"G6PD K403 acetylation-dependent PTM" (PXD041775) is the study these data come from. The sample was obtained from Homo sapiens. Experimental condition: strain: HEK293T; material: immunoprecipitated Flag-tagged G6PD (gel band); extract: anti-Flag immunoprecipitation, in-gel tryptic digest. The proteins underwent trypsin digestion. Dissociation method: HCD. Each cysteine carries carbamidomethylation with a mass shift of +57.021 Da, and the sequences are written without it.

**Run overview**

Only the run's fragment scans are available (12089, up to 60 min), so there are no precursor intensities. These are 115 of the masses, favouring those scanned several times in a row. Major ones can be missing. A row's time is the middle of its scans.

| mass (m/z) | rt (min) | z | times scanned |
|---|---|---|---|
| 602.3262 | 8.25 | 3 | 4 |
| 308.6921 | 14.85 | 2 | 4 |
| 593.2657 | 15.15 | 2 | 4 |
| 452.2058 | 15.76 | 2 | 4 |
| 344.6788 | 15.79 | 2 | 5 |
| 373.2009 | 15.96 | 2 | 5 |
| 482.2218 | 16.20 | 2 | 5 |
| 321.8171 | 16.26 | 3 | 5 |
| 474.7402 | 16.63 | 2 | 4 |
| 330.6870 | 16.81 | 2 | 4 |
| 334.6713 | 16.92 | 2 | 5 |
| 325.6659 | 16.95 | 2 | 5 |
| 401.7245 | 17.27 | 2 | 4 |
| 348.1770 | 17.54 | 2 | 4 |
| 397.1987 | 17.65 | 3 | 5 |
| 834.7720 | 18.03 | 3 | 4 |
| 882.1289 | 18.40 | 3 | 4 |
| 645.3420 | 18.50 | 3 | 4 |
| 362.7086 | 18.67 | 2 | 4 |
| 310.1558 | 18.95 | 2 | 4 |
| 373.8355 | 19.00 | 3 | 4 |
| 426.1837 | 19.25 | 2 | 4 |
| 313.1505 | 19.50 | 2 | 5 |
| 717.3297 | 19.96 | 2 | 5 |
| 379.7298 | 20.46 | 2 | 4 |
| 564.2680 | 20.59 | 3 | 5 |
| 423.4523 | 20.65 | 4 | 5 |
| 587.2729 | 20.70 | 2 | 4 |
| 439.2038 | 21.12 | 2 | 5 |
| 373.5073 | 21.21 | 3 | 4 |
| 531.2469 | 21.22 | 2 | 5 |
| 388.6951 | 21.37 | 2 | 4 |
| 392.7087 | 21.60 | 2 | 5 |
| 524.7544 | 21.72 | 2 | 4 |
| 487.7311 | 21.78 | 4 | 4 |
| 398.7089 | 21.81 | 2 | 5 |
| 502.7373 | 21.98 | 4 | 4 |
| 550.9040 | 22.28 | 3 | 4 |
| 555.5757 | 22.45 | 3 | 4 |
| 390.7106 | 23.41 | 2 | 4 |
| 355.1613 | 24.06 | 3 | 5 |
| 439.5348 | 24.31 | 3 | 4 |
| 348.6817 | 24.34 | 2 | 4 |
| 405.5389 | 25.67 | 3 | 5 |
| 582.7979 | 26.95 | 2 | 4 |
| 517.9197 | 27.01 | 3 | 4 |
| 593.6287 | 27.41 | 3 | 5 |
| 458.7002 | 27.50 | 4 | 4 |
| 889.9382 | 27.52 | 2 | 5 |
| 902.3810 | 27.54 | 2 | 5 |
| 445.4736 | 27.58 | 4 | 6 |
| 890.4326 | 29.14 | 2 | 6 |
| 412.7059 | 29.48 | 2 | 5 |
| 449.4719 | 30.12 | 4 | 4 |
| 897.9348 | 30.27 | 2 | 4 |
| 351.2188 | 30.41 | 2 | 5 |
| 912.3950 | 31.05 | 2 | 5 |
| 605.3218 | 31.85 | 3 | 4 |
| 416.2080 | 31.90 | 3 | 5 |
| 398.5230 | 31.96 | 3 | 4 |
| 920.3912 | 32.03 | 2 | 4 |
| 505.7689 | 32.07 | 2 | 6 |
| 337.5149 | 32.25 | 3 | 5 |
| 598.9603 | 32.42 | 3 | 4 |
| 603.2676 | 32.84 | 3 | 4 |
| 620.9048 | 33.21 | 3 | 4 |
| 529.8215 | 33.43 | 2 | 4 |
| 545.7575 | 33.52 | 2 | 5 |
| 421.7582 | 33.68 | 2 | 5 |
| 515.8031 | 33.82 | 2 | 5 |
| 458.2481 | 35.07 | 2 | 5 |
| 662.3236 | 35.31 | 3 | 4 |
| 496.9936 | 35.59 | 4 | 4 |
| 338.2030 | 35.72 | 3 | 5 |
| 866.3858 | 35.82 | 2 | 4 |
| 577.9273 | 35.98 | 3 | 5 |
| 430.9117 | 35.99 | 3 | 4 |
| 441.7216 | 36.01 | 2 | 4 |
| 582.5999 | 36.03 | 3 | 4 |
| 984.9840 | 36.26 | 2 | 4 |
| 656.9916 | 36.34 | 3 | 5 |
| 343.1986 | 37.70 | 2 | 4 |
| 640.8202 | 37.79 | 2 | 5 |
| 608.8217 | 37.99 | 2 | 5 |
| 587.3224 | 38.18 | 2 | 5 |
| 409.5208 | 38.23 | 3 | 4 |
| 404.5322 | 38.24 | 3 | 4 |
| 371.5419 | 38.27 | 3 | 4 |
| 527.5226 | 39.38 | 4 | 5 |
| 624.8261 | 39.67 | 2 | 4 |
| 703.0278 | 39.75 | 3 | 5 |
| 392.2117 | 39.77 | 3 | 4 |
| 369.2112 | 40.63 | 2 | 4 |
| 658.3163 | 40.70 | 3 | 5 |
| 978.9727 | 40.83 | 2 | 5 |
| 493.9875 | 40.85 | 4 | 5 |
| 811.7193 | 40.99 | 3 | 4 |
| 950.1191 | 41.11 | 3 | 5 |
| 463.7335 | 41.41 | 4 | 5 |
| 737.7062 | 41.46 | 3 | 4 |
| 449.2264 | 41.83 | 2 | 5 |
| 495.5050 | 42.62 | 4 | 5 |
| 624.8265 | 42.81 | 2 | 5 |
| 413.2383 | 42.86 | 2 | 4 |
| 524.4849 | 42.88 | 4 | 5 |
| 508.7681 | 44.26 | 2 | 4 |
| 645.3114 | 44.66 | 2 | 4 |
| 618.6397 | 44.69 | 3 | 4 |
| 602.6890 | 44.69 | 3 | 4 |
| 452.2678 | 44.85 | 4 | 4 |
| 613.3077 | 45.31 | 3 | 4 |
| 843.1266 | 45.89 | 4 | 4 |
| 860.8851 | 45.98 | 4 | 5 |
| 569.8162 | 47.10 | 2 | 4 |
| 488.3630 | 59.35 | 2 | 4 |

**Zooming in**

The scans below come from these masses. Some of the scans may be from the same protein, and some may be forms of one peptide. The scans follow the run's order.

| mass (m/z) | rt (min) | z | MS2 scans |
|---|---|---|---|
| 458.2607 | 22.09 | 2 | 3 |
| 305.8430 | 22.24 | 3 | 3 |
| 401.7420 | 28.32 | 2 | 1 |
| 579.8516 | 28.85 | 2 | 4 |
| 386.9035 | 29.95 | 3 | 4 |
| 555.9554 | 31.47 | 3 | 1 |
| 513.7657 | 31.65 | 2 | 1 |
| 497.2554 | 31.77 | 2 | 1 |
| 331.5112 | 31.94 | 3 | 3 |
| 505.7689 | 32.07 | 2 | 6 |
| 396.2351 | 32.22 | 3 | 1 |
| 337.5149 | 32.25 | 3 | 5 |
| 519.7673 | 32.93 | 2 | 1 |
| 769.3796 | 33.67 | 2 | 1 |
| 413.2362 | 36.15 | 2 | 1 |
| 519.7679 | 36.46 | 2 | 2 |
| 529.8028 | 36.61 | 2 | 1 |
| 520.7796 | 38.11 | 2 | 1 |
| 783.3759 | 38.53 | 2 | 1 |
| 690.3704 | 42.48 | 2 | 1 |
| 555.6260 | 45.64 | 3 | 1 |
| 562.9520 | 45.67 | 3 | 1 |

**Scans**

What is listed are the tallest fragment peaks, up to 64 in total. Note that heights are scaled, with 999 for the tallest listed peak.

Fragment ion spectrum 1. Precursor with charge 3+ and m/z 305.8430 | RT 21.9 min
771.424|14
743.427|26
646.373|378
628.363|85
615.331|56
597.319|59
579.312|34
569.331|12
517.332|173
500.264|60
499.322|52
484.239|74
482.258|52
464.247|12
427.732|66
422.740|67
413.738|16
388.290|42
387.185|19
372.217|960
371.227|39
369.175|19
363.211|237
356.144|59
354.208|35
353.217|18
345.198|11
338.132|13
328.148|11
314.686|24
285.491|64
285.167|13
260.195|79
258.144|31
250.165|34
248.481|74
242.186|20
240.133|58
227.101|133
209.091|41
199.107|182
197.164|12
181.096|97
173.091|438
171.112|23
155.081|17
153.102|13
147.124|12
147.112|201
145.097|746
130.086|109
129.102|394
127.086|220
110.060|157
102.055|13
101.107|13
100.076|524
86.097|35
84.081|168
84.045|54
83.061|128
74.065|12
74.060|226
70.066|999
ID: ATPEEKLK (secure, 99%)
Fragment matches: 70.066 [P immonium], 74.060 [y1^2], 84.045 [E-18 immonium], 84.081 [K-17 immonium], 86.097 [L/I immonium], 101.107 [K immonium], 102.055 [E immonium], 129.102 [y1-18], 130.086 [y1-17], 145.097 [a2], 147.112 [y1], 155.081 [b2-18], 171.112 [TP-28 internal], 173.091 [b2], 181.096 [TP-18 internal], 199.107 [TP internal], 209.091 [PE-18 internal], 227.101 [PE internal], 240.133 [EK-18 internal], 242.186 [y2-18], 248.481 [y6^3], 250.165 [y4-18^2], 258.144 [EK internal], 260.195 [y2], 314.686 [y5-18^2], 328.148 [TPE internal], 338.132 [PEE-18 internal], 353.217 [EKL-18 internal], 356.144 [PEE internal], 363.211 [y6-18^2], 369.175 [EEK-18 internal], 371.227 [EKL internal], 372.217 [y6^2], 387.185 [EEK internal], 388.290 [y3], 413.738 [y7-18^2], 422.740 [y7^2], 484.239 [PEEK internal], 499.322 [y4-18], 517.332 [y4], 597.319 [PEEKL internal], 628.363 [y5-18], 646.373 [y5], 743.427 [y6]

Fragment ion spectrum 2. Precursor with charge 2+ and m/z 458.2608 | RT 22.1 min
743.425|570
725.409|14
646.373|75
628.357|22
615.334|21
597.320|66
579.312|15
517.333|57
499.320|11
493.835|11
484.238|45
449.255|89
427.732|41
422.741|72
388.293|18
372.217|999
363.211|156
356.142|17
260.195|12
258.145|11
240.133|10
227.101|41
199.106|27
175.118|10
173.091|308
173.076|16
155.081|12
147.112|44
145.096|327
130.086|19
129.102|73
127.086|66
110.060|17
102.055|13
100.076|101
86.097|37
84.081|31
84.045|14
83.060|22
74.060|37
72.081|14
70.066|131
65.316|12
The same neutral mass as scan 1, at another charge and at about the same time. Shared peaks include that scan's y1, y2, y3, y4, y5, y6, y6^2 and y7^2.
ID: ATPEEKLK (secure, 99%)
Fragment matches: 70.066 [P immonium], 74.060 [T immonium], 84.045 [E-18 immonium], 84.081 [K-17 immonium], 86.097 [L/I immonium], 102.055 [E immonium], 129.102 [y1-18], 130.086 [y1-17], 145.096 [a2], 147.112 [y1], 155.081 [b2-18], 173.091 [b2], 199.106 [TP internal], 227.101 [PE internal], 240.133 [EK-18 internal], 258.145 [EK internal], 260.195 [y2], 356.142 [PEE internal], 363.211 [y6-18^2], 372.217 [y6^2], 388.293 [y3], 422.741 [y7^2], 449.255 [p-18^2], 484.238 [PEEK internal], 499.320 [y4-18], 517.333 [y4], 597.320 [PEEKL internal], 628.357 [y5-18], 646.373 [y5], 725.409 [y6-18], 743.425 [y6]

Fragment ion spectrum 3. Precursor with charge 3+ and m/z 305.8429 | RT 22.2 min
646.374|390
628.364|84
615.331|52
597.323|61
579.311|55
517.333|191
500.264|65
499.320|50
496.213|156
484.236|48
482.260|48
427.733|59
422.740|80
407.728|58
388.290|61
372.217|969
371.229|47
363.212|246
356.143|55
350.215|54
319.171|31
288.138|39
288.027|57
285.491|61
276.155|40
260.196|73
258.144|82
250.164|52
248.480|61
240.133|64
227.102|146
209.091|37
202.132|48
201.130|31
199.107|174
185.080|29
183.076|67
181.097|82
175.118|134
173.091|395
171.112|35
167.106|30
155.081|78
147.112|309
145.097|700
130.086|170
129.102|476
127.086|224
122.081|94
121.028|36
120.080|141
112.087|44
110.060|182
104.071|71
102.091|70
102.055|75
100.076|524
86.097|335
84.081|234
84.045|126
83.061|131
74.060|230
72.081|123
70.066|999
Same neutral mass as scan 2, in a different charge state and at about the same time. Shared peaks include that scan's b2, y1, y2, y3, y4, y5, y6^2 and y7^2.
ID: ATPEEKLK (secure, 99%)
Fragment matches: 70.066 [P immonium], 74.060 [y1^2], 84.045 [E-18 immonium], 84.081 [K-17 immonium], 86.097 [L/I immonium], 102.055 [E immonium], 129.102 [y1-18], 130.086 [y1-17], 145.097 [a2], 147.112 [y1], 155.081 [b2-18], 171.112 [TP-28 internal], 173.091 [b2], 181.097 [TP-18 internal], 199.107 [TP internal], 209.091 [PE-18 internal], 227.102 [PE internal], 240.133 [EK-18 internal], 248.480 [y6^3], 250.164 [y4-18^2], 258.144 [EK internal], 260.196 [y2], 356.143 [PEE internal], 363.212 [y6-18^2], 371.229 [EKL internal], 372.217 [y6^2], 388.290 [y3], 422.740 [y7^2], 484.236 [PEEK internal], 499.320 [y4-18], 517.333 [y4], 597.323 [PEEKL internal], 628.364 [y5-18], 646.374 [y5]

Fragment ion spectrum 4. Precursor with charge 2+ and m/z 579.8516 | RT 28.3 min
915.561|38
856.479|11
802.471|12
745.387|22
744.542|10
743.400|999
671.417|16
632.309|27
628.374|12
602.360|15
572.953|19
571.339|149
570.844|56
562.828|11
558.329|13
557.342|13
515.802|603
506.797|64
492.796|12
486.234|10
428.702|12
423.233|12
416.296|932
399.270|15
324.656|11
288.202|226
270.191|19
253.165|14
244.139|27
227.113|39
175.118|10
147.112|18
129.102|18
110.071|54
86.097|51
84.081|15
ID: SRLTVADIRK (secure, 99%)
Fragment matches: 84.081 [K-17 immonium], 86.097 [L/I immonium], 129.102 [y1-18], 147.112 [y1], 227.113 [b2-17], 244.139 [b2], 270.191 [RL internal], 399.270 [y3-17], 416.296 [y3], 506.797 [b9^2], 557.342 [b5], 570.844 [p-18^2], 571.339 [p-17^2], 602.360 [y5], 628.374 [b6], 743.400 [b7], 802.471 [y7], 856.479 [b8], 915.561 [y8]

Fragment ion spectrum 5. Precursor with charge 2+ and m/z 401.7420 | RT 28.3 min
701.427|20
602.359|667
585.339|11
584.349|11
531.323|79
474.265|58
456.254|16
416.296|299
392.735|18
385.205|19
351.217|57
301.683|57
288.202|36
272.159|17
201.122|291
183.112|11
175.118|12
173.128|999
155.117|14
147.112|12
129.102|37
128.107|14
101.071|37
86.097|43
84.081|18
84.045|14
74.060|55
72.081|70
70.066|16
Against scan 4, this peptide measures about 356.22 Da lighter. The peaks in common include that scan's y1, y3 and y5. Shifted by that mass: that scan's b5 to 201.122 (b2 here), b6 to 272.159 (b3 here).
ID: TVADIRK (secure, 99%)
Fragment matches: 72.081 [V immonium], 74.060 [a1], 84.081 [K-17 immonium], 86.097 [L/I immonium], 129.102 [y1-18], 147.112 [y1], 173.128 [a2], 183.112 [b2-18], 201.122 [b2], 272.159 [b3], 301.683 [y5^2], 351.217 [y6^2], 392.735 [p-18^2], 416.296 [y3], 456.254 [ADIR internal], 531.323 [y4], 584.349 [y5-18], 585.339 [y5-17], 602.359 [y5], 701.427 [y6]

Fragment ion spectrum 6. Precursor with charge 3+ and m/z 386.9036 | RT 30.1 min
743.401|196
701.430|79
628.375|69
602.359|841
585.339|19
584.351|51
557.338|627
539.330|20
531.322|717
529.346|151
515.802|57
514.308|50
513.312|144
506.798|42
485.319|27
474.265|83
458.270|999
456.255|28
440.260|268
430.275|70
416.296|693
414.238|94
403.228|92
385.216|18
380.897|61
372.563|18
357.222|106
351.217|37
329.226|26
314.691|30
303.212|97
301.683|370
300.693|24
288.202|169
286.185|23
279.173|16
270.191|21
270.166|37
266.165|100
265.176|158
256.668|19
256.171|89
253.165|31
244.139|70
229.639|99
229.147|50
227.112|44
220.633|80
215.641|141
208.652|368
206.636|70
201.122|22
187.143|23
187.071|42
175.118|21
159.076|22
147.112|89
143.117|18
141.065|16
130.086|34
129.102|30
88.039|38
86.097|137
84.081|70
Same neutral mass as scan 4, in a different charge state, but 2 min later. The peaks in common include scan 4's b2, b5, b6, b7, b9^2, y1, y3 and y5.
ID: SRLTVADIRK (secure, 99%)
Fragment matches: 84.081 [K-17 immonium], 86.097 [L/I immonium], 88.039 [D immonium], 129.102 [y1-18], 130.086 [y1-17], 147.112 [y1], 159.076 [AD-28 internal], 187.071 [AD internal], 201.122 [TV internal], 208.652 [y3^2], 220.633 [b4-18^2], 227.112 [b2-17], 229.639 [b4^2], 244.139 [b2], 266.165 [y4^2], 270.166 [b5-18^2], 270.191 [RL internal], 279.173 [b5^2], 286.185 [y2-17], 301.683 [y5^2], 303.212 [y2], 314.691 [b6^2], 329.226 [a3], 351.217 [y6^2], 357.222 [b3], 380.897 [p-18^3], 385.216 [DIR internal], 416.296 [y3], 430.275 [a4], 440.260 [b4-18], 456.255 [ADIR internal], 458.270 [b4], 506.798 [b9^2], 513.312 [y4-18], 529.346 [a5], 531.322 [y4], 539.330 [b5-18], 557.338 [b5], 584.351 [y5-18], 602.359 [y5], 628.375 [b6], 701.430 [y6], 743.401 [b7]

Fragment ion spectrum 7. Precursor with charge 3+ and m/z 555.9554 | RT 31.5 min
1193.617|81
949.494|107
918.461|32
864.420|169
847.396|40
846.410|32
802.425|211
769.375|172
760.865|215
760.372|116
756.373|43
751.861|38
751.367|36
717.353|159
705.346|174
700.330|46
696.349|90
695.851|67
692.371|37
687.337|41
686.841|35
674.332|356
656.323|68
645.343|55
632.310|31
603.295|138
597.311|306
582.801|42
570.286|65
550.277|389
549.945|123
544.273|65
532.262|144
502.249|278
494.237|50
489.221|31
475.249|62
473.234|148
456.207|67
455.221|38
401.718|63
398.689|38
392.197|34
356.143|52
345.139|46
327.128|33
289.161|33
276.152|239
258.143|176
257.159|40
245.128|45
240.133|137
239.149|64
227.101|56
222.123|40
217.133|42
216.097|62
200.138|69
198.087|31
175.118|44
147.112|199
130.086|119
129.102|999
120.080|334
ID: KQSEPFFKATPEEK (secure, 99%)
Fragment matches: 120.080 [b2-18^2], 129.102 [y1-18], 130.086 [y1-17], 147.112 [y1], 198.087 [QS-18 internal], 200.138 [KA internal], 216.097 [QS internal], 217.133 [PF-28 internal], 227.101 [EP internal], 239.149 [b2-18], 240.133 [b2-17], 245.128 [PF internal], 257.159 [b2], 258.143 [y2-18], 276.152 [y2], 327.128 [QSE-18 internal], 345.139 [QSE internal], 356.143 [PEE internal], 392.197 [PFF internal], 401.718 [y7^2], 455.221 [b4-18], 456.207 [b4-17], 473.234 [b4], 475.249 [y8^2], 502.249 [y4], 549.945 [p-18^3], 550.277 [p-17^3], 570.286 [b5], 582.801 [b10^2], 597.311 [y10^2], 603.295 [y5], 656.323 [y6-18], 674.332 [y6], 686.841 [b12-18^2], 687.337 [b12-17^2], 692.371 [PFFKAT internal], 695.851 [b12^2], 696.349 [y12-18^2], 700.330 [b6-17], 705.346 [y12^2], 717.353 [b6], 751.367 [b13-18^2], 751.861 [b13-17^2], 760.372 [b13^2], 760.865 [y13-17^2], 769.375 [y13^2], 802.425 [y7], 846.410 [b7-18], 847.396 [b7-17], 864.420 [b7], 949.494 [y8], 1193.617 [y10]

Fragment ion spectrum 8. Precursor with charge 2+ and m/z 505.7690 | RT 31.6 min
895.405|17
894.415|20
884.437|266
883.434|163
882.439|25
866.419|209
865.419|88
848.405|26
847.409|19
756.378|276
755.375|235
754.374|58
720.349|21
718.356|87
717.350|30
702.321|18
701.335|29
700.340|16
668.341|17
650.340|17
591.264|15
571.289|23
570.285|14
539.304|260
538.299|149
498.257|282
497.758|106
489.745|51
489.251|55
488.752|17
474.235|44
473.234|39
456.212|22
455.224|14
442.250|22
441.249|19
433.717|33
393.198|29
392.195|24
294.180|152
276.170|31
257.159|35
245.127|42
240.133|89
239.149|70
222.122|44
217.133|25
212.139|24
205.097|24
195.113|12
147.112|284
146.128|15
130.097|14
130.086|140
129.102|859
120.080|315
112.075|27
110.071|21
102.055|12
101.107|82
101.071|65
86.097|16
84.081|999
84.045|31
Against scan 7, the neutral mass is about 655.32 Da lighter. Recurring here: that scan's b2, b4, b5, b6 and y1. Shifted by that mass: scan 7's y8 to 294.180 (y2 here), y10 to 538.299 (y4 here).
ID: KQSEPFFK (secure, 99%)
Fragment matches: 84.045 [E-18 immonium], 84.081 [K-17 immonium], 101.071 [Q immonium], 101.107 [a1], 102.055 [E immonium], 120.080 [F immonium], 129.102 [y1-18], 130.086 [y1-17], 147.112 [y1], 239.149 [b2-18], 240.133 [b2-17], 257.159 [b2], 276.170 [y2-18], 294.180 [y2], 392.195 [PFF internal], 441.249 [y3], 455.224 [b4-18], 473.234 [b4], 538.299 [y4], 570.285 [b5], 717.350 [b6], 754.374 [y6], 882.439 [y7]

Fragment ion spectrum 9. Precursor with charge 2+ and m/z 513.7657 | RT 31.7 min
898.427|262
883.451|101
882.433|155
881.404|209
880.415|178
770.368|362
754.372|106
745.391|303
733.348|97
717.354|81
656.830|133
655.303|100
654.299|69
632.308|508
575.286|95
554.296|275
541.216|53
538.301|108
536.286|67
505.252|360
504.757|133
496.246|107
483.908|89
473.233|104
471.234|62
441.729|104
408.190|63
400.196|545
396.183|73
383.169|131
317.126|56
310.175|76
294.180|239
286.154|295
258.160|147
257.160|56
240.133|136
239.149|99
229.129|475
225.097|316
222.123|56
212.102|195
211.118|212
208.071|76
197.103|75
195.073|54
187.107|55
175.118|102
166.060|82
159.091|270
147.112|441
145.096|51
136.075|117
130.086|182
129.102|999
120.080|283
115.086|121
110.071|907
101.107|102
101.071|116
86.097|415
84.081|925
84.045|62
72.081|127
Against scan 8, the neutral mass is about 15.99 Da heavier. Recurring here: that scan's b2, b4, y1 and y2. Shifted by that mass: scan 8's b6 to 733.348, y4 to 554.296, y6 to 770.368, y7 to 898.427.
ID: KQSEP(ox)FFK (favoured, 70%)
Fragment matches: 84.045 [E-18 immonium], 84.081 [K-17 immonium], 101.071 [Q immonium], 101.107 [a1], 120.080 [F immonium], 129.102 [y1-18], 130.086 [y1-17], 147.112 [y1], 239.149 [b2-18], 240.133 [b2-17], 257.160 [b2], 294.180 [y2], 408.190 [P(ox)FF internal], 473.233 [b4], 504.757 [p-18^2], 505.252 [p-17^2], 536.286 [y4-18], 554.296 [y4], 733.348 [b6], 770.368 [y6], 880.415 [b7], 881.404 [y7-17], 898.427 [y7]

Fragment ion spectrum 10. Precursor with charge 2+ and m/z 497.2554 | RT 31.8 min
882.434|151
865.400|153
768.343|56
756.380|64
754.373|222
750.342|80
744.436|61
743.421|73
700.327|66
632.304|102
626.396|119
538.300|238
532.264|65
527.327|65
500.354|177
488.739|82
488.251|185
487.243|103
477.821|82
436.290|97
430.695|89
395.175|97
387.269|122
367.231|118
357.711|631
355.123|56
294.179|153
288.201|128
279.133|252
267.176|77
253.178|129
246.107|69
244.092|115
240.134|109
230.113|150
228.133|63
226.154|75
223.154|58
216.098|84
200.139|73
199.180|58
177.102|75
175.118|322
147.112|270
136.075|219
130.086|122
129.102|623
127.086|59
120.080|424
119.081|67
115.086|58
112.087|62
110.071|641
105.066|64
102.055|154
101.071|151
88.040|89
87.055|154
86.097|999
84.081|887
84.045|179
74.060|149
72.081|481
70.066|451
ID: KQ(-nh3)SEPFFK (uncertain, 45%)
Fragment matches: 70.066 [P immonium], 84.045 [E-18 immonium], 84.081 [K-17 immonium], 102.055 [E immonium], 120.080 [F immonium], 129.102 [y1-18], 130.086 [y1-17], 147.112 [y1], 240.134 [b2], 294.179 [y2], 488.251 [p-18^2], 488.739 [p-17^2], 538.300 [y4], 700.327 [b6], 754.373 [y6], 865.400 [y7]

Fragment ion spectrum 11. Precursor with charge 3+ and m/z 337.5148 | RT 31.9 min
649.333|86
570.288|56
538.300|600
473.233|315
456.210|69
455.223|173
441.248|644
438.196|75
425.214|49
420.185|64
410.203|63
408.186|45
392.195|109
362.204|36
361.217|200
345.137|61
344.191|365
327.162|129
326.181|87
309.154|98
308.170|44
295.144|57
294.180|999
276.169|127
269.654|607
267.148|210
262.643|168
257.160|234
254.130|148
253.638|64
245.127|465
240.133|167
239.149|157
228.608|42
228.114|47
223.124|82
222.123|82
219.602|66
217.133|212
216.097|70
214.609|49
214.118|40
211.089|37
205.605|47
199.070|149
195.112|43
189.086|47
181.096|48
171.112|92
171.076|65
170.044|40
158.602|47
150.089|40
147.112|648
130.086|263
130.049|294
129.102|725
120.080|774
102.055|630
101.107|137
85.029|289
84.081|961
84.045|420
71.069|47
Same neutral mass as scan 8, at another charge and at about the same time. Recurring here: that scan's b2, b4, b5, y1, y2, y3 and y4.
ID: KQSEPFFK (secure, 99%)
Fragment matches: 84.045 [E-18 immonium], 84.081 [K-17 immonium], 101.107 [a1], 102.055 [E immonium], 120.080 [b2-18^2], 129.102 [y1-18], 130.086 [y1-17], 147.112 [y1], 216.097 [QS internal], 217.133 [PF-28 internal], 228.114 [b4-18^2], 228.608 [b4-17^2], 239.149 [b2-18], 240.133 [b2-17], 245.127 [PF internal], 257.160 [b2], 267.148 [FF-28 internal], 269.654 [y4^2], 276.169 [y2-18], 294.180 [y2], 295.144 [FF internal], 326.181 [b3-18], 327.162 [b3-17], 344.191 [b3], 345.137 [QSE internal], 392.195 [PFF internal], 441.248 [y3], 455.223 [b4-18], 456.210 [b4-17], 473.233 [b4], 538.300 [y4], 570.288 [b5], 649.333 [y5-18]

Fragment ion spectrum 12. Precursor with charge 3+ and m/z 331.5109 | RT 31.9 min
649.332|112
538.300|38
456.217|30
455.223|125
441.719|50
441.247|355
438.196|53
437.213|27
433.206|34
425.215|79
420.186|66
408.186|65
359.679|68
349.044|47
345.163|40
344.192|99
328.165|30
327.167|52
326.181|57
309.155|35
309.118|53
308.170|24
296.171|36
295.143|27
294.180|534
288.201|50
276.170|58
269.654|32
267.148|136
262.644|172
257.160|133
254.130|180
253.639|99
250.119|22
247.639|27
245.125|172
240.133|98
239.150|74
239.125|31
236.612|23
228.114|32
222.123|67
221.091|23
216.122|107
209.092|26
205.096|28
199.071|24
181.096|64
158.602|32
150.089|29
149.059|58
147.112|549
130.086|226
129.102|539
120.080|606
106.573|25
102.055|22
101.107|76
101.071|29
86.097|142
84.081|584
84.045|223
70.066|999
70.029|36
Compared with scan 11, this peptide measures about 18.01 Da lighter. Recurring here: scan 11's b2, b3, y1, y2, y3, y4 and y4^2. Shifted by that mass: scan 11's b4 to 455.223.
ID: KQSE(-h2o)PFFK (uncertain, 60%); alternatively KQS(-h2o)EPFFK (outside chance, 30%)
Positional isomers that this scan does not fully resolve.
Fragment matches under the best match: 70.066 [P immonium], 84.045 [Q-17 immonium], 84.081 [K-17 immonium], 101.071 [Q immonium], 101.107 [a1], 120.080 [b2-18^2], 129.102 [y1-18], 130.086 [y1-17], 147.112 [y1], 181.096 [E(-h2o)P-28 internal], 199.071 [SE(-h2o) internal], 209.092 [E(-h2o)P internal], 228.114 [b4^2], 239.150 [b2-18], 240.133 [b2-17], 245.125 [PF internal], 257.160 [b2], 267.148 [FF-28 internal], 269.654 [y4^2], 276.170 [y2-18], 294.180 [y2], 295.143 [FF internal], 326.181 [b3-18], 327.167 [b3-17], 344.192 [b3], 359.679 [y6-18^2], 437.213 [b4-18], 438.196 [b4-17], 441.247 [y3], 455.223 [b4], 538.300 [y4], 649.332 [y5]

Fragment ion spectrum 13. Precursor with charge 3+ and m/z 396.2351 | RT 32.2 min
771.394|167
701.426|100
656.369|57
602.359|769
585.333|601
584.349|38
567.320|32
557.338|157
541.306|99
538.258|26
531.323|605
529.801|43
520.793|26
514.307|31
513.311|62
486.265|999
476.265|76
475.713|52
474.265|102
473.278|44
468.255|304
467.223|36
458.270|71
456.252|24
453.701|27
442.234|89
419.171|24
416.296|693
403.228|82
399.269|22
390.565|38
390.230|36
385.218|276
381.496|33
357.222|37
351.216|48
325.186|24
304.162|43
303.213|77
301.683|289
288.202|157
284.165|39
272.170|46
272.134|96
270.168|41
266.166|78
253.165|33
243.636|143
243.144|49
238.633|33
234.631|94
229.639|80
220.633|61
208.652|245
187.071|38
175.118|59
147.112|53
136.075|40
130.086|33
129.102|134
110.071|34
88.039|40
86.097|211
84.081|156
ID: unidentified

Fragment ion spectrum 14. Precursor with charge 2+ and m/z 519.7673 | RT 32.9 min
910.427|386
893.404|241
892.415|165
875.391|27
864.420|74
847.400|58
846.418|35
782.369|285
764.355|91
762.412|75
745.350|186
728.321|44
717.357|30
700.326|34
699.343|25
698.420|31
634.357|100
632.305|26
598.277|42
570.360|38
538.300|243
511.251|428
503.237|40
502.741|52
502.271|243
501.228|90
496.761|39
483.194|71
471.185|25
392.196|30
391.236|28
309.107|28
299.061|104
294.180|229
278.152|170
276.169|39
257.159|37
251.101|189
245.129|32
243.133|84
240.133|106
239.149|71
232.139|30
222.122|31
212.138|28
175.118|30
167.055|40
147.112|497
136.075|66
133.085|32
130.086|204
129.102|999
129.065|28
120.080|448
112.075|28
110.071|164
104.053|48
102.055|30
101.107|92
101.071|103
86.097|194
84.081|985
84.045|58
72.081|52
Against scan 8, the neutral mass is about 28.00 Da heavier. Recurring here: scan 8's b2, y1, y2 and y4. Moved by the same mass: that scan's b4 to 501.228, b5 to 598.277, b6 to 745.350, y6 to 782.369, y7 to 910.427.
ID: KQS(fo)EPFFK (probable, 90%)
Fragment matches: 84.045 [E-18 immonium], 84.081 [K-17 immonium], 101.071 [Q immonium], 101.107 [a1], 102.055 [E immonium], 120.080 [F immonium], 129.102 [y1-18], 130.086 [y1-17], 147.112 [y1], 239.149 [b2-18], 240.133 [b2-17], 245.129 [PF internal], 257.159 [b2], 276.169 [y2-18], 294.180 [y2], 392.196 [PFF internal], 501.228 [b4], 511.251 [p-17^2], 538.300 [y4], 598.277 [b5], 717.357 [a6], 728.321 [b6-17], 745.350 [b6], 764.355 [y6-18], 782.369 [y6], 864.420 [a7], 875.391 [b7-17], 892.415 [b7], 893.404 [y7-17], 910.427 [y7]

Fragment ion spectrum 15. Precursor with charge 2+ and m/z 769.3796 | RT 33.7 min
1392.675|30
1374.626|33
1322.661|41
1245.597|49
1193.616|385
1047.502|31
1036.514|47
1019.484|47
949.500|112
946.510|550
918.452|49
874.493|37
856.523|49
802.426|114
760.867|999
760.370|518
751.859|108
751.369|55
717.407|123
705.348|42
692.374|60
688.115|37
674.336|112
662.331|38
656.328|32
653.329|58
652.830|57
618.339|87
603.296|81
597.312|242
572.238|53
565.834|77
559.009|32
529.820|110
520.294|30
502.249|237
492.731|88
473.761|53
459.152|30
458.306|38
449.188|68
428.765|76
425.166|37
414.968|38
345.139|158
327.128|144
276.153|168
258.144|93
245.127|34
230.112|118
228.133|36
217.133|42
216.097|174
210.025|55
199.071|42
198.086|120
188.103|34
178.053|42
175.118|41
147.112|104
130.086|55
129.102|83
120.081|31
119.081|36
Relative to scan 7, the neutral mass is about 128.10 Da lighter. The peaks in common include scan 7's y4, y5, y6, y7, y8, y10, y10^2 and y12^2. Shifted by that mass: scan 7's b4 to 345.139 (b3 here).
ID: QSEPFFKATPEEK (secure, 99%)
Fragment matches: 120.081 [F immonium], 129.102 [y1-18], 130.086 [y1-17], 147.112 [y1], 188.103 [a2], 198.086 [b2-18], 199.071 [b2-17], 216.097 [b2], 217.133 [PF-28 internal], 245.127 [PF internal], 258.144 [y2-18], 276.153 [y2], 327.128 [b3-18], 345.139 [b3], 425.166 [b4-17], 502.249 [y4], 572.238 [b5-17], 597.312 [y10^2], 603.296 [y5], 652.830 [y11-18^2], 653.329 [y11-18^2 iso1], 656.328 [y6-18], 674.336 [y6], 692.374 [PFFKAT internal], 705.348 [y12^2], 760.370 [p-18^2], 760.867 [p-17^2], 802.426 [y7], 949.500 [y8], 1019.484 [b9-17], 1036.514 [b9], 1193.616 [y10], 1322.661 [y11], 1374.626 [b12-17], 1392.675 [y12-17]

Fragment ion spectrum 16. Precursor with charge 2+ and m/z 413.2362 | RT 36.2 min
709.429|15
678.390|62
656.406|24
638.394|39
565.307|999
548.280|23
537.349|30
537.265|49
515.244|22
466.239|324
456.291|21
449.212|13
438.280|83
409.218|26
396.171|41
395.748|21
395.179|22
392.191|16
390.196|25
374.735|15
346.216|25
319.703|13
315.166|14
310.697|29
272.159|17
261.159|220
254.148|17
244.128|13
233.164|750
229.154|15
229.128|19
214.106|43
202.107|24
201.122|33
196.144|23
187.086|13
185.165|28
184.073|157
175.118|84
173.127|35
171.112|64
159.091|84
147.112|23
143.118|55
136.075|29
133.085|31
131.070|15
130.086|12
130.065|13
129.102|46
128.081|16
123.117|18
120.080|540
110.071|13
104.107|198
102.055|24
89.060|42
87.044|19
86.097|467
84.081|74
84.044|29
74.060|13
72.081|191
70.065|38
ID: FIVGYAR (secure, 99%)
Fragment matches: 72.081 [V immonium], 86.097 [L/I immonium], 120.080 [F immonium], 136.075 [Y immonium], 175.118 [y1], 229.128 [y2-17], 233.164 [a2], 261.159 [b2], 392.191 [y3-17], 409.218 [y3], 449.212 [y4-17], 466.239 [y4], 548.280 [y5-17], 565.307 [y5], 678.390 [y6]

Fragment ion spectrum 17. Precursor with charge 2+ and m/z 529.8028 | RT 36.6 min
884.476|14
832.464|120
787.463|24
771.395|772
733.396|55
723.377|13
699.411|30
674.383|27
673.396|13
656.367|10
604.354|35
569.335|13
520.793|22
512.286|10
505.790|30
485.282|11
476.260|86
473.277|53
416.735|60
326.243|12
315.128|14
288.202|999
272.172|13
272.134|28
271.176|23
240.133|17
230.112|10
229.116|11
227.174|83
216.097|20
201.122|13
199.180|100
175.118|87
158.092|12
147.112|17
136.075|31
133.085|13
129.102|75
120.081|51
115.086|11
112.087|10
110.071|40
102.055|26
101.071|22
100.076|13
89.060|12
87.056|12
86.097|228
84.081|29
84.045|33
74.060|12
ID: S(fo)RLTVADIR (uncertain, 60%); alternatively (fo)-SRLTVADIR (outside chance, 25%)
Positional isomers that this scan does not fully resolve.
Fragment matches under the best match: 74.060 [T immonium], 86.097 [L/I immonium], 112.087 [R-17 immonium], 158.092 [y1-17], 175.118 [y1], 201.122 [TV internal], 229.116 [DI internal], 271.176 [y2-17], 272.134 [b2], 288.202 [y2], 520.793 [p-18^2], 656.367 [b6], 674.383 [y6], 771.395 [b7], 787.463 [y7], 884.476 [b8]

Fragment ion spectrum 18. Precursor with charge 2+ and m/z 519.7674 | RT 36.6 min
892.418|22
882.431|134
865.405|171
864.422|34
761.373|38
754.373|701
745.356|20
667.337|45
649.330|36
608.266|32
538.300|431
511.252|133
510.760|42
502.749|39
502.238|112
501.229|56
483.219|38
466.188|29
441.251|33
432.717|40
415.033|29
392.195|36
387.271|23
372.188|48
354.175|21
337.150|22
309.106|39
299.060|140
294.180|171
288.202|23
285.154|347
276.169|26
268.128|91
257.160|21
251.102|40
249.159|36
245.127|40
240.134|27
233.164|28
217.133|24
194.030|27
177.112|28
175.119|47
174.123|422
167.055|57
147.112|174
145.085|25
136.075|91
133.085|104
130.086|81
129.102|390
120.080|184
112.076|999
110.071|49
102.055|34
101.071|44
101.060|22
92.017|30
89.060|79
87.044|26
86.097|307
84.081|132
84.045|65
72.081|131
The same precursor as scan 14, but 4 min later. A modification may sit on another residue here, which would move the fragments between the two sites. The peaks in common include that scan's b4, b6, b7, y1, y2 and y4.
ID: K(fo)QSEPFFK (favoured, 80%); alternatively (fo)-KQSEPFFK (outside chance, 10%)
Positional isomers that this scan does not fully resolve.
Fragment matches under the best match: 84.045 [E-18 immonium], 84.081 [K-17 immonium], 101.071 [Q immonium], 102.055 [E immonium], 120.080 [F immonium], 129.102 [a1], 130.086 [y1-17], 147.112 [y1], 217.133 [PF-28 internal], 245.127 [PF internal], 257.160 [a2], 268.128 [b2-17], 276.169 [y2-18], 285.154 [b2], 294.180 [y2], 354.175 [b3-18], 372.188 [b3], 392.195 [PFF internal], 432.717 [y7-18^2], 441.251 [y3], 483.219 [b4-18], 501.229 [b4], 510.760 [p-18^2], 511.252 [p-17^2], 538.300 [y4], 649.330 [y5-18], 667.337 [y5], 745.356 [b6], 754.373 [y6], 864.422 [y7-18], 865.405 [y7-17], 882.431 [y7], 892.418 [b7]

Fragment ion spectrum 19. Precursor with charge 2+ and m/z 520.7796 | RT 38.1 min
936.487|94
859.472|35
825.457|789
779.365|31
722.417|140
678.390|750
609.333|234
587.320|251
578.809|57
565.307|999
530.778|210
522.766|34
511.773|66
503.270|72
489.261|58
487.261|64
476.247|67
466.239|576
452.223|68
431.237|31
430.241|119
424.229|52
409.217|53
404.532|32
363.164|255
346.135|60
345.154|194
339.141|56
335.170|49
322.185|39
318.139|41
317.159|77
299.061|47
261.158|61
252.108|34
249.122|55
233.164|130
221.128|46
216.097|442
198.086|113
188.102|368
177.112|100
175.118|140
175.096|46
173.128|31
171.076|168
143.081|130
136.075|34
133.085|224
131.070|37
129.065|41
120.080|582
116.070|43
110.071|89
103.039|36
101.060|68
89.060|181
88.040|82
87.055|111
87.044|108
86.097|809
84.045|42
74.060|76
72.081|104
Relative to scan 16, this peptide measures about 215.09 Da heavier. The peaks in common include that scan's y1, y3, y4, y5 and y6. Shifted by that mass: that scan's b2 to 476.247 (b4 here).
ID: NTFIVGYAR (secure, 99%)
Fragment matches: 72.081 [V immonium], 74.060 [T immonium], 86.097 [L/I immonium], 87.055 [a1], 120.080 [F immonium], 136.075 [Y immonium], 175.118 [y1], 188.102 [a2], 198.086 [b2-18], 216.097 [b2], 221.128 [TF-28 internal], 233.164 [FI-28 internal], 249.122 [TF internal], 261.158 [FI internal], 335.170 [a3], 345.154 [b3-18], 346.135 [b3-17], 363.164 [b3], 409.217 [y3], 466.239 [y4], 476.247 [b4], 511.773 [p-18^2], 565.307 [y5], 678.390 [y6], 825.457 [y7]

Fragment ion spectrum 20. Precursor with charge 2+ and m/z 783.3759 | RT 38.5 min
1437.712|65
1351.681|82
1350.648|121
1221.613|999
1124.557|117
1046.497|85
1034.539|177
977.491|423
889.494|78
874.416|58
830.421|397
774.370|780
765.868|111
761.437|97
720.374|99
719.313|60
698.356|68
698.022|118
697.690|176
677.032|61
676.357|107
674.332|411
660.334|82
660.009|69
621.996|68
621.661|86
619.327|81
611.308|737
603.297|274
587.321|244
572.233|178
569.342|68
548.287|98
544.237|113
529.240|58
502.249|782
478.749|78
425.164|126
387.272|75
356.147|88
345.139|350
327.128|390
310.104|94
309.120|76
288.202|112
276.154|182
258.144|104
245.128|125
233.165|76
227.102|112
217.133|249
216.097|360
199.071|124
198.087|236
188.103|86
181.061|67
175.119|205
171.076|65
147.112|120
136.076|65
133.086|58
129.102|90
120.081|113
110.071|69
Against scan 15, this peptide measures about 27.99 Da heavier. The peaks in common include that scan's b2, b3, y1, y2, y4, y5 and y6. Moved by the same mass, divided by the ion's charge: that scan's y7 to 830.421, y8 to 977.491, y10 to 1221.613, y10^2 to 611.308, y11 to 1350.648.
ID: QSEPFFK(fo)ATPEEK (probable, 90%)
Fragment matches: 120.081 [F immonium], 129.102 [y1-18], 147.112 [y1], 188.103 [a2], 198.087 [b2-18], 199.071 [b2-17], 216.097 [b2], 217.133 [PF-28 internal], 227.102 [EP internal], 245.128 [PF internal], 258.144 [y2-18], 276.154 [y2], 327.128 [b3-18], 345.139 [b3], 425.164 [b4-17], 502.249 [y4], 548.287 [PFFK(fo) internal], 572.233 [b5-17], 603.297 [y5], 611.308 [y10^2], 674.332 [y6], 774.370 [p-18^2], 830.421 [y7], 977.491 [y8], 1046.497 [b9-18], 1124.557 [y9], 1221.613 [y10], 1350.648 [y11]

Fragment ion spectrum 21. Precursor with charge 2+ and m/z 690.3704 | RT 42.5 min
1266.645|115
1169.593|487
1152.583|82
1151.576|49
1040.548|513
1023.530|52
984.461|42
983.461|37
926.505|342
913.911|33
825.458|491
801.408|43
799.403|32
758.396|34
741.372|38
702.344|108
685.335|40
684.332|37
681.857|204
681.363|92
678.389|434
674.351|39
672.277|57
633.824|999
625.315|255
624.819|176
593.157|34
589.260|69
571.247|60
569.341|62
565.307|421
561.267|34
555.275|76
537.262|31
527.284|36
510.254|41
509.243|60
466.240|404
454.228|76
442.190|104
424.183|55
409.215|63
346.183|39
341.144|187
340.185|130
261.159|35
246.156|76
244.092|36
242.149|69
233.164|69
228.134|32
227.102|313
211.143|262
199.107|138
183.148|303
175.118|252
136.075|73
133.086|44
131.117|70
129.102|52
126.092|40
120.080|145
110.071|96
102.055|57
Against scan 19, this peptide measures about 339.18 Da heavier. Shared peaks include that scan's y1, y3, y4, y5, y6 and y7. Shifted by that mass: scan 19's b2 to 555.275 (b5 here), b3 to 702.344 (b6 here).
ID: LPENTFIVGYAR (secure, 99%)
Fragment matches: 102.055 [E immonium], 120.080 [F immonium], 136.075 [Y immonium], 175.118 [y1], 183.148 [a2], 199.107 [PE-28 internal], 211.143 [b2], 227.102 [PE internal], 233.164 [FI-28 internal], 244.092 [EN internal], 246.156 [y2], 261.159 [FI internal], 340.185 [b3], 341.144 [PEN internal], 409.215 [y3], 442.190 [PENT internal], 454.228 [b4], 466.240 [y4], 527.284 [a5], 537.262 [b5-18], 555.275 [b5], 565.307 [y5], 589.260 [PENTF internal], 624.819 [y11-18^2], 625.315 [y11-17^2], 633.824 [y11^2], 674.351 [a6], 678.389 [y6], 681.363 [p-18^2], 681.857 [p-17^2], 684.332 [b6-18], 702.344 [b6], 825.458 [y7], 926.505 [y8], 1023.530 [y9-17], 1040.548 [y9], 1151.576 [y10-18], 1169.593 [y10], 1266.645 [y11]

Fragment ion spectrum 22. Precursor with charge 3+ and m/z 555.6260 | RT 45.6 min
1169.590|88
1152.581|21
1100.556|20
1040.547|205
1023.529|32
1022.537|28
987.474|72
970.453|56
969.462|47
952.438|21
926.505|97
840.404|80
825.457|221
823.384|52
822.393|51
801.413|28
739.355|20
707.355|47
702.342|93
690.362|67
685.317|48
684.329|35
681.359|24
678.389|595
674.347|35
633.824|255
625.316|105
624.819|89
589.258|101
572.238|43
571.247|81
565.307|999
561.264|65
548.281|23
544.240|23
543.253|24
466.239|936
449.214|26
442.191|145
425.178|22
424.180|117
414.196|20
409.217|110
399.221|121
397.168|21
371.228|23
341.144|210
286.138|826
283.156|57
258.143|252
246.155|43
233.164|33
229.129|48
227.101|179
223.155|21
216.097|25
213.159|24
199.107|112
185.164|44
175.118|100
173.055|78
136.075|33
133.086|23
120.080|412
Compared with scan 21, this peptide measures about 285.13 Da heavier. Shared peaks include that scan's y4, y5, y6, y7, y8, y9, y10 and y11^2. Moved by the same mass: that scan's b3 to 625.316 (b6 here), b4 to 739.355 (b7 here), b5 to 840.404 (b8 here), b6 to 987.474 (b9 here).
ID: DGLLPENTFIVGYAR (secure, 99%)
Fragment matches: 120.080 [F immonium], 136.075 [Y immonium], 173.055 [b2], 175.118 [y1], 185.164 [IV-28 internal], 199.107 [PE-28 internal], 213.159 [IV internal], 216.097 [NT internal], 227.101 [PE internal], 229.129 [y2-17], 246.155 [y2], 258.143 [a3], 283.156 [y5^2], 286.138 [b3], 341.144 [PEN internal], 371.228 [a4], 399.221 [b4], 409.217 [y3], 442.191 [PENT internal], 449.214 [y4-17], 466.239 [y4], 548.281 [y5-17], 565.307 [y5], 589.258 [PENTF internal], 624.819 [y11-18^2], 625.316 [b6], 633.824 [y11^2], 678.389 [y6], 681.359 [y12-18^2], 690.362 [y12^2], 702.342 [PENTFI internal], 739.355 [b7], 822.393 [b8-18], 823.384 [b8-17], 825.457 [y7], 840.404 [b8], 926.505 [y8], 969.462 [b9-18], 970.453 [b9-17], 987.474 [b9], 1022.537 [y9-18], 1023.529 [y9-17], 1040.547 [y9], 1100.556 [b10], 1169.590 [y10]

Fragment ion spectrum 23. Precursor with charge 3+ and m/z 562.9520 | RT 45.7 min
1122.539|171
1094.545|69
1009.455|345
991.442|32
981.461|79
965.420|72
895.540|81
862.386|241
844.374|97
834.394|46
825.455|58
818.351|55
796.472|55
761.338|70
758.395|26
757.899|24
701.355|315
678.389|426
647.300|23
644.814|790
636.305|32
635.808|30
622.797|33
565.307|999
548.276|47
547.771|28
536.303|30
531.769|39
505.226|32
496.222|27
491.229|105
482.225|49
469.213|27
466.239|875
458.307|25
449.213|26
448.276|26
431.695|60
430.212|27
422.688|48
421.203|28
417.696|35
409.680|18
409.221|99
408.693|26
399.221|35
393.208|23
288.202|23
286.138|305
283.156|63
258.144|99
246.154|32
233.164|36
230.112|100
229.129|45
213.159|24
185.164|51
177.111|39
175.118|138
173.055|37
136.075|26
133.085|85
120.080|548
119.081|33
Against scan 22, the neutral mass is about 21.98 Da heavier. Shared peaks include that scan's y1, y2, y3, y4, y5, y5^2, y6 and y7. Moved by the same mass: scan 22's b6 to 647.300, b7 to 761.338, b8 to 862.386, b9 to 1009.455, b10 to 1122.539.
ID: DGLLPENTFIVGYAR with a sodium ion in place of a proton (+21.982 Da) (unlocalised) (probable, 90%)
Fragment matches: 120.080 [F immonium], 136.075 [Y immonium], 173.055 [b2], 175.118 [y1], 185.164 [IV-28 internal], 213.159 [IV internal], 229.129 [y2-17], 246.154 [y2], 258.144 [a3], 283.156 [y5^2], 286.138 [b3], 399.221 [b4], 409.221 [y3], 449.213 [y4-17], 466.239 [y4], 548.276 [y5-17], 565.307 [y5], 635.808 [y11-18^2], 636.305 [y11-17^2], 644.814 [y11^2], 647.300 [b6], 678.389 [y6], 701.355 [y12^2], 757.899 [y13^2], 758.395 [y13^2 iso1], 761.338 [b7], 825.455 [y7], 834.394 [a8], 844.374 [b8-18], 862.386 [b8], 981.461 [a9], 991.442 [b9-18], 1009.455 [b9], 1094.545 [a10], 1122.539 [b10]

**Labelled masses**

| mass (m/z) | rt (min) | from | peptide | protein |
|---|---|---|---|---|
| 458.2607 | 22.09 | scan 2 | ATPEEKLK | G6PD |
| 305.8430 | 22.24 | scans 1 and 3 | ATPEEKLK | G6PD |
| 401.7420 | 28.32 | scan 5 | TVADIRK | G6PD |
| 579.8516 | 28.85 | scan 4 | SRLTVADIRK | G6PD |
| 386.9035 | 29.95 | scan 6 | SRLTVADIRK | G6PD |
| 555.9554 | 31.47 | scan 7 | KQSEPFFKATPEEK | G6PD |
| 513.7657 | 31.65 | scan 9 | KQSEP(ox)FFK (uncertain) | G6PD, if the peptide is right |
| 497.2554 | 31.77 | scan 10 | KQ(-nh3)SEPFFK (only a guess) | G6PD, if the peptide is right |
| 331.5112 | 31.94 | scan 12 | KQSE(-h2o)PFFK (site uncertain) | G6PD |
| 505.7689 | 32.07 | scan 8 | KQSEPFFK | G6PD |
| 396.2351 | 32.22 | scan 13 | unassigned | - |
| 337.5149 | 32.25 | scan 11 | KQSEPFFK | G6PD |
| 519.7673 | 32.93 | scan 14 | KQS(fo)EPFFK | G6PD |
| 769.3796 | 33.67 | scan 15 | QSEPFFKATPEEK | G6PD |
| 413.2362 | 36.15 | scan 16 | FIVGYAR | G6PD |
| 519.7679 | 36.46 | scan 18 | K(fo)QSEPFFK (site uncertain) | G6PD |
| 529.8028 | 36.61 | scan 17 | S(fo)RLTVADIR (site uncertain) | G6PD |
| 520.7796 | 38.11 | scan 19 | NTFIVGYAR | G6PD |
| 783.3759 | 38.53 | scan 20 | QSEPFFK(fo)ATPEEK | G6PD |
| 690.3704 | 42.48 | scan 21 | LPENTFIVGYAR | G6PD |
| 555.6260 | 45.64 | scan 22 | DGLLPENTFIVGYAR | G6PD |
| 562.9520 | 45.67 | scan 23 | DGLLPENTFIVGYAR plus a sodium ion in place of a proton (+21.982 Da), site not determined | G6PD |

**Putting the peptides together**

- Scans 1, 2, 3, 4, 5, 6, 7, 8, 11, 12, 14, 15, 16, 17, 18, 19, 20, 21, 22 and 23: 11 peptides of Glucose-6-phosphate 1-dehydrogenase (G6PD, P11413). These scans cover residues 58-97 of its 515 residues. Scans 9 and 10 may belong here too.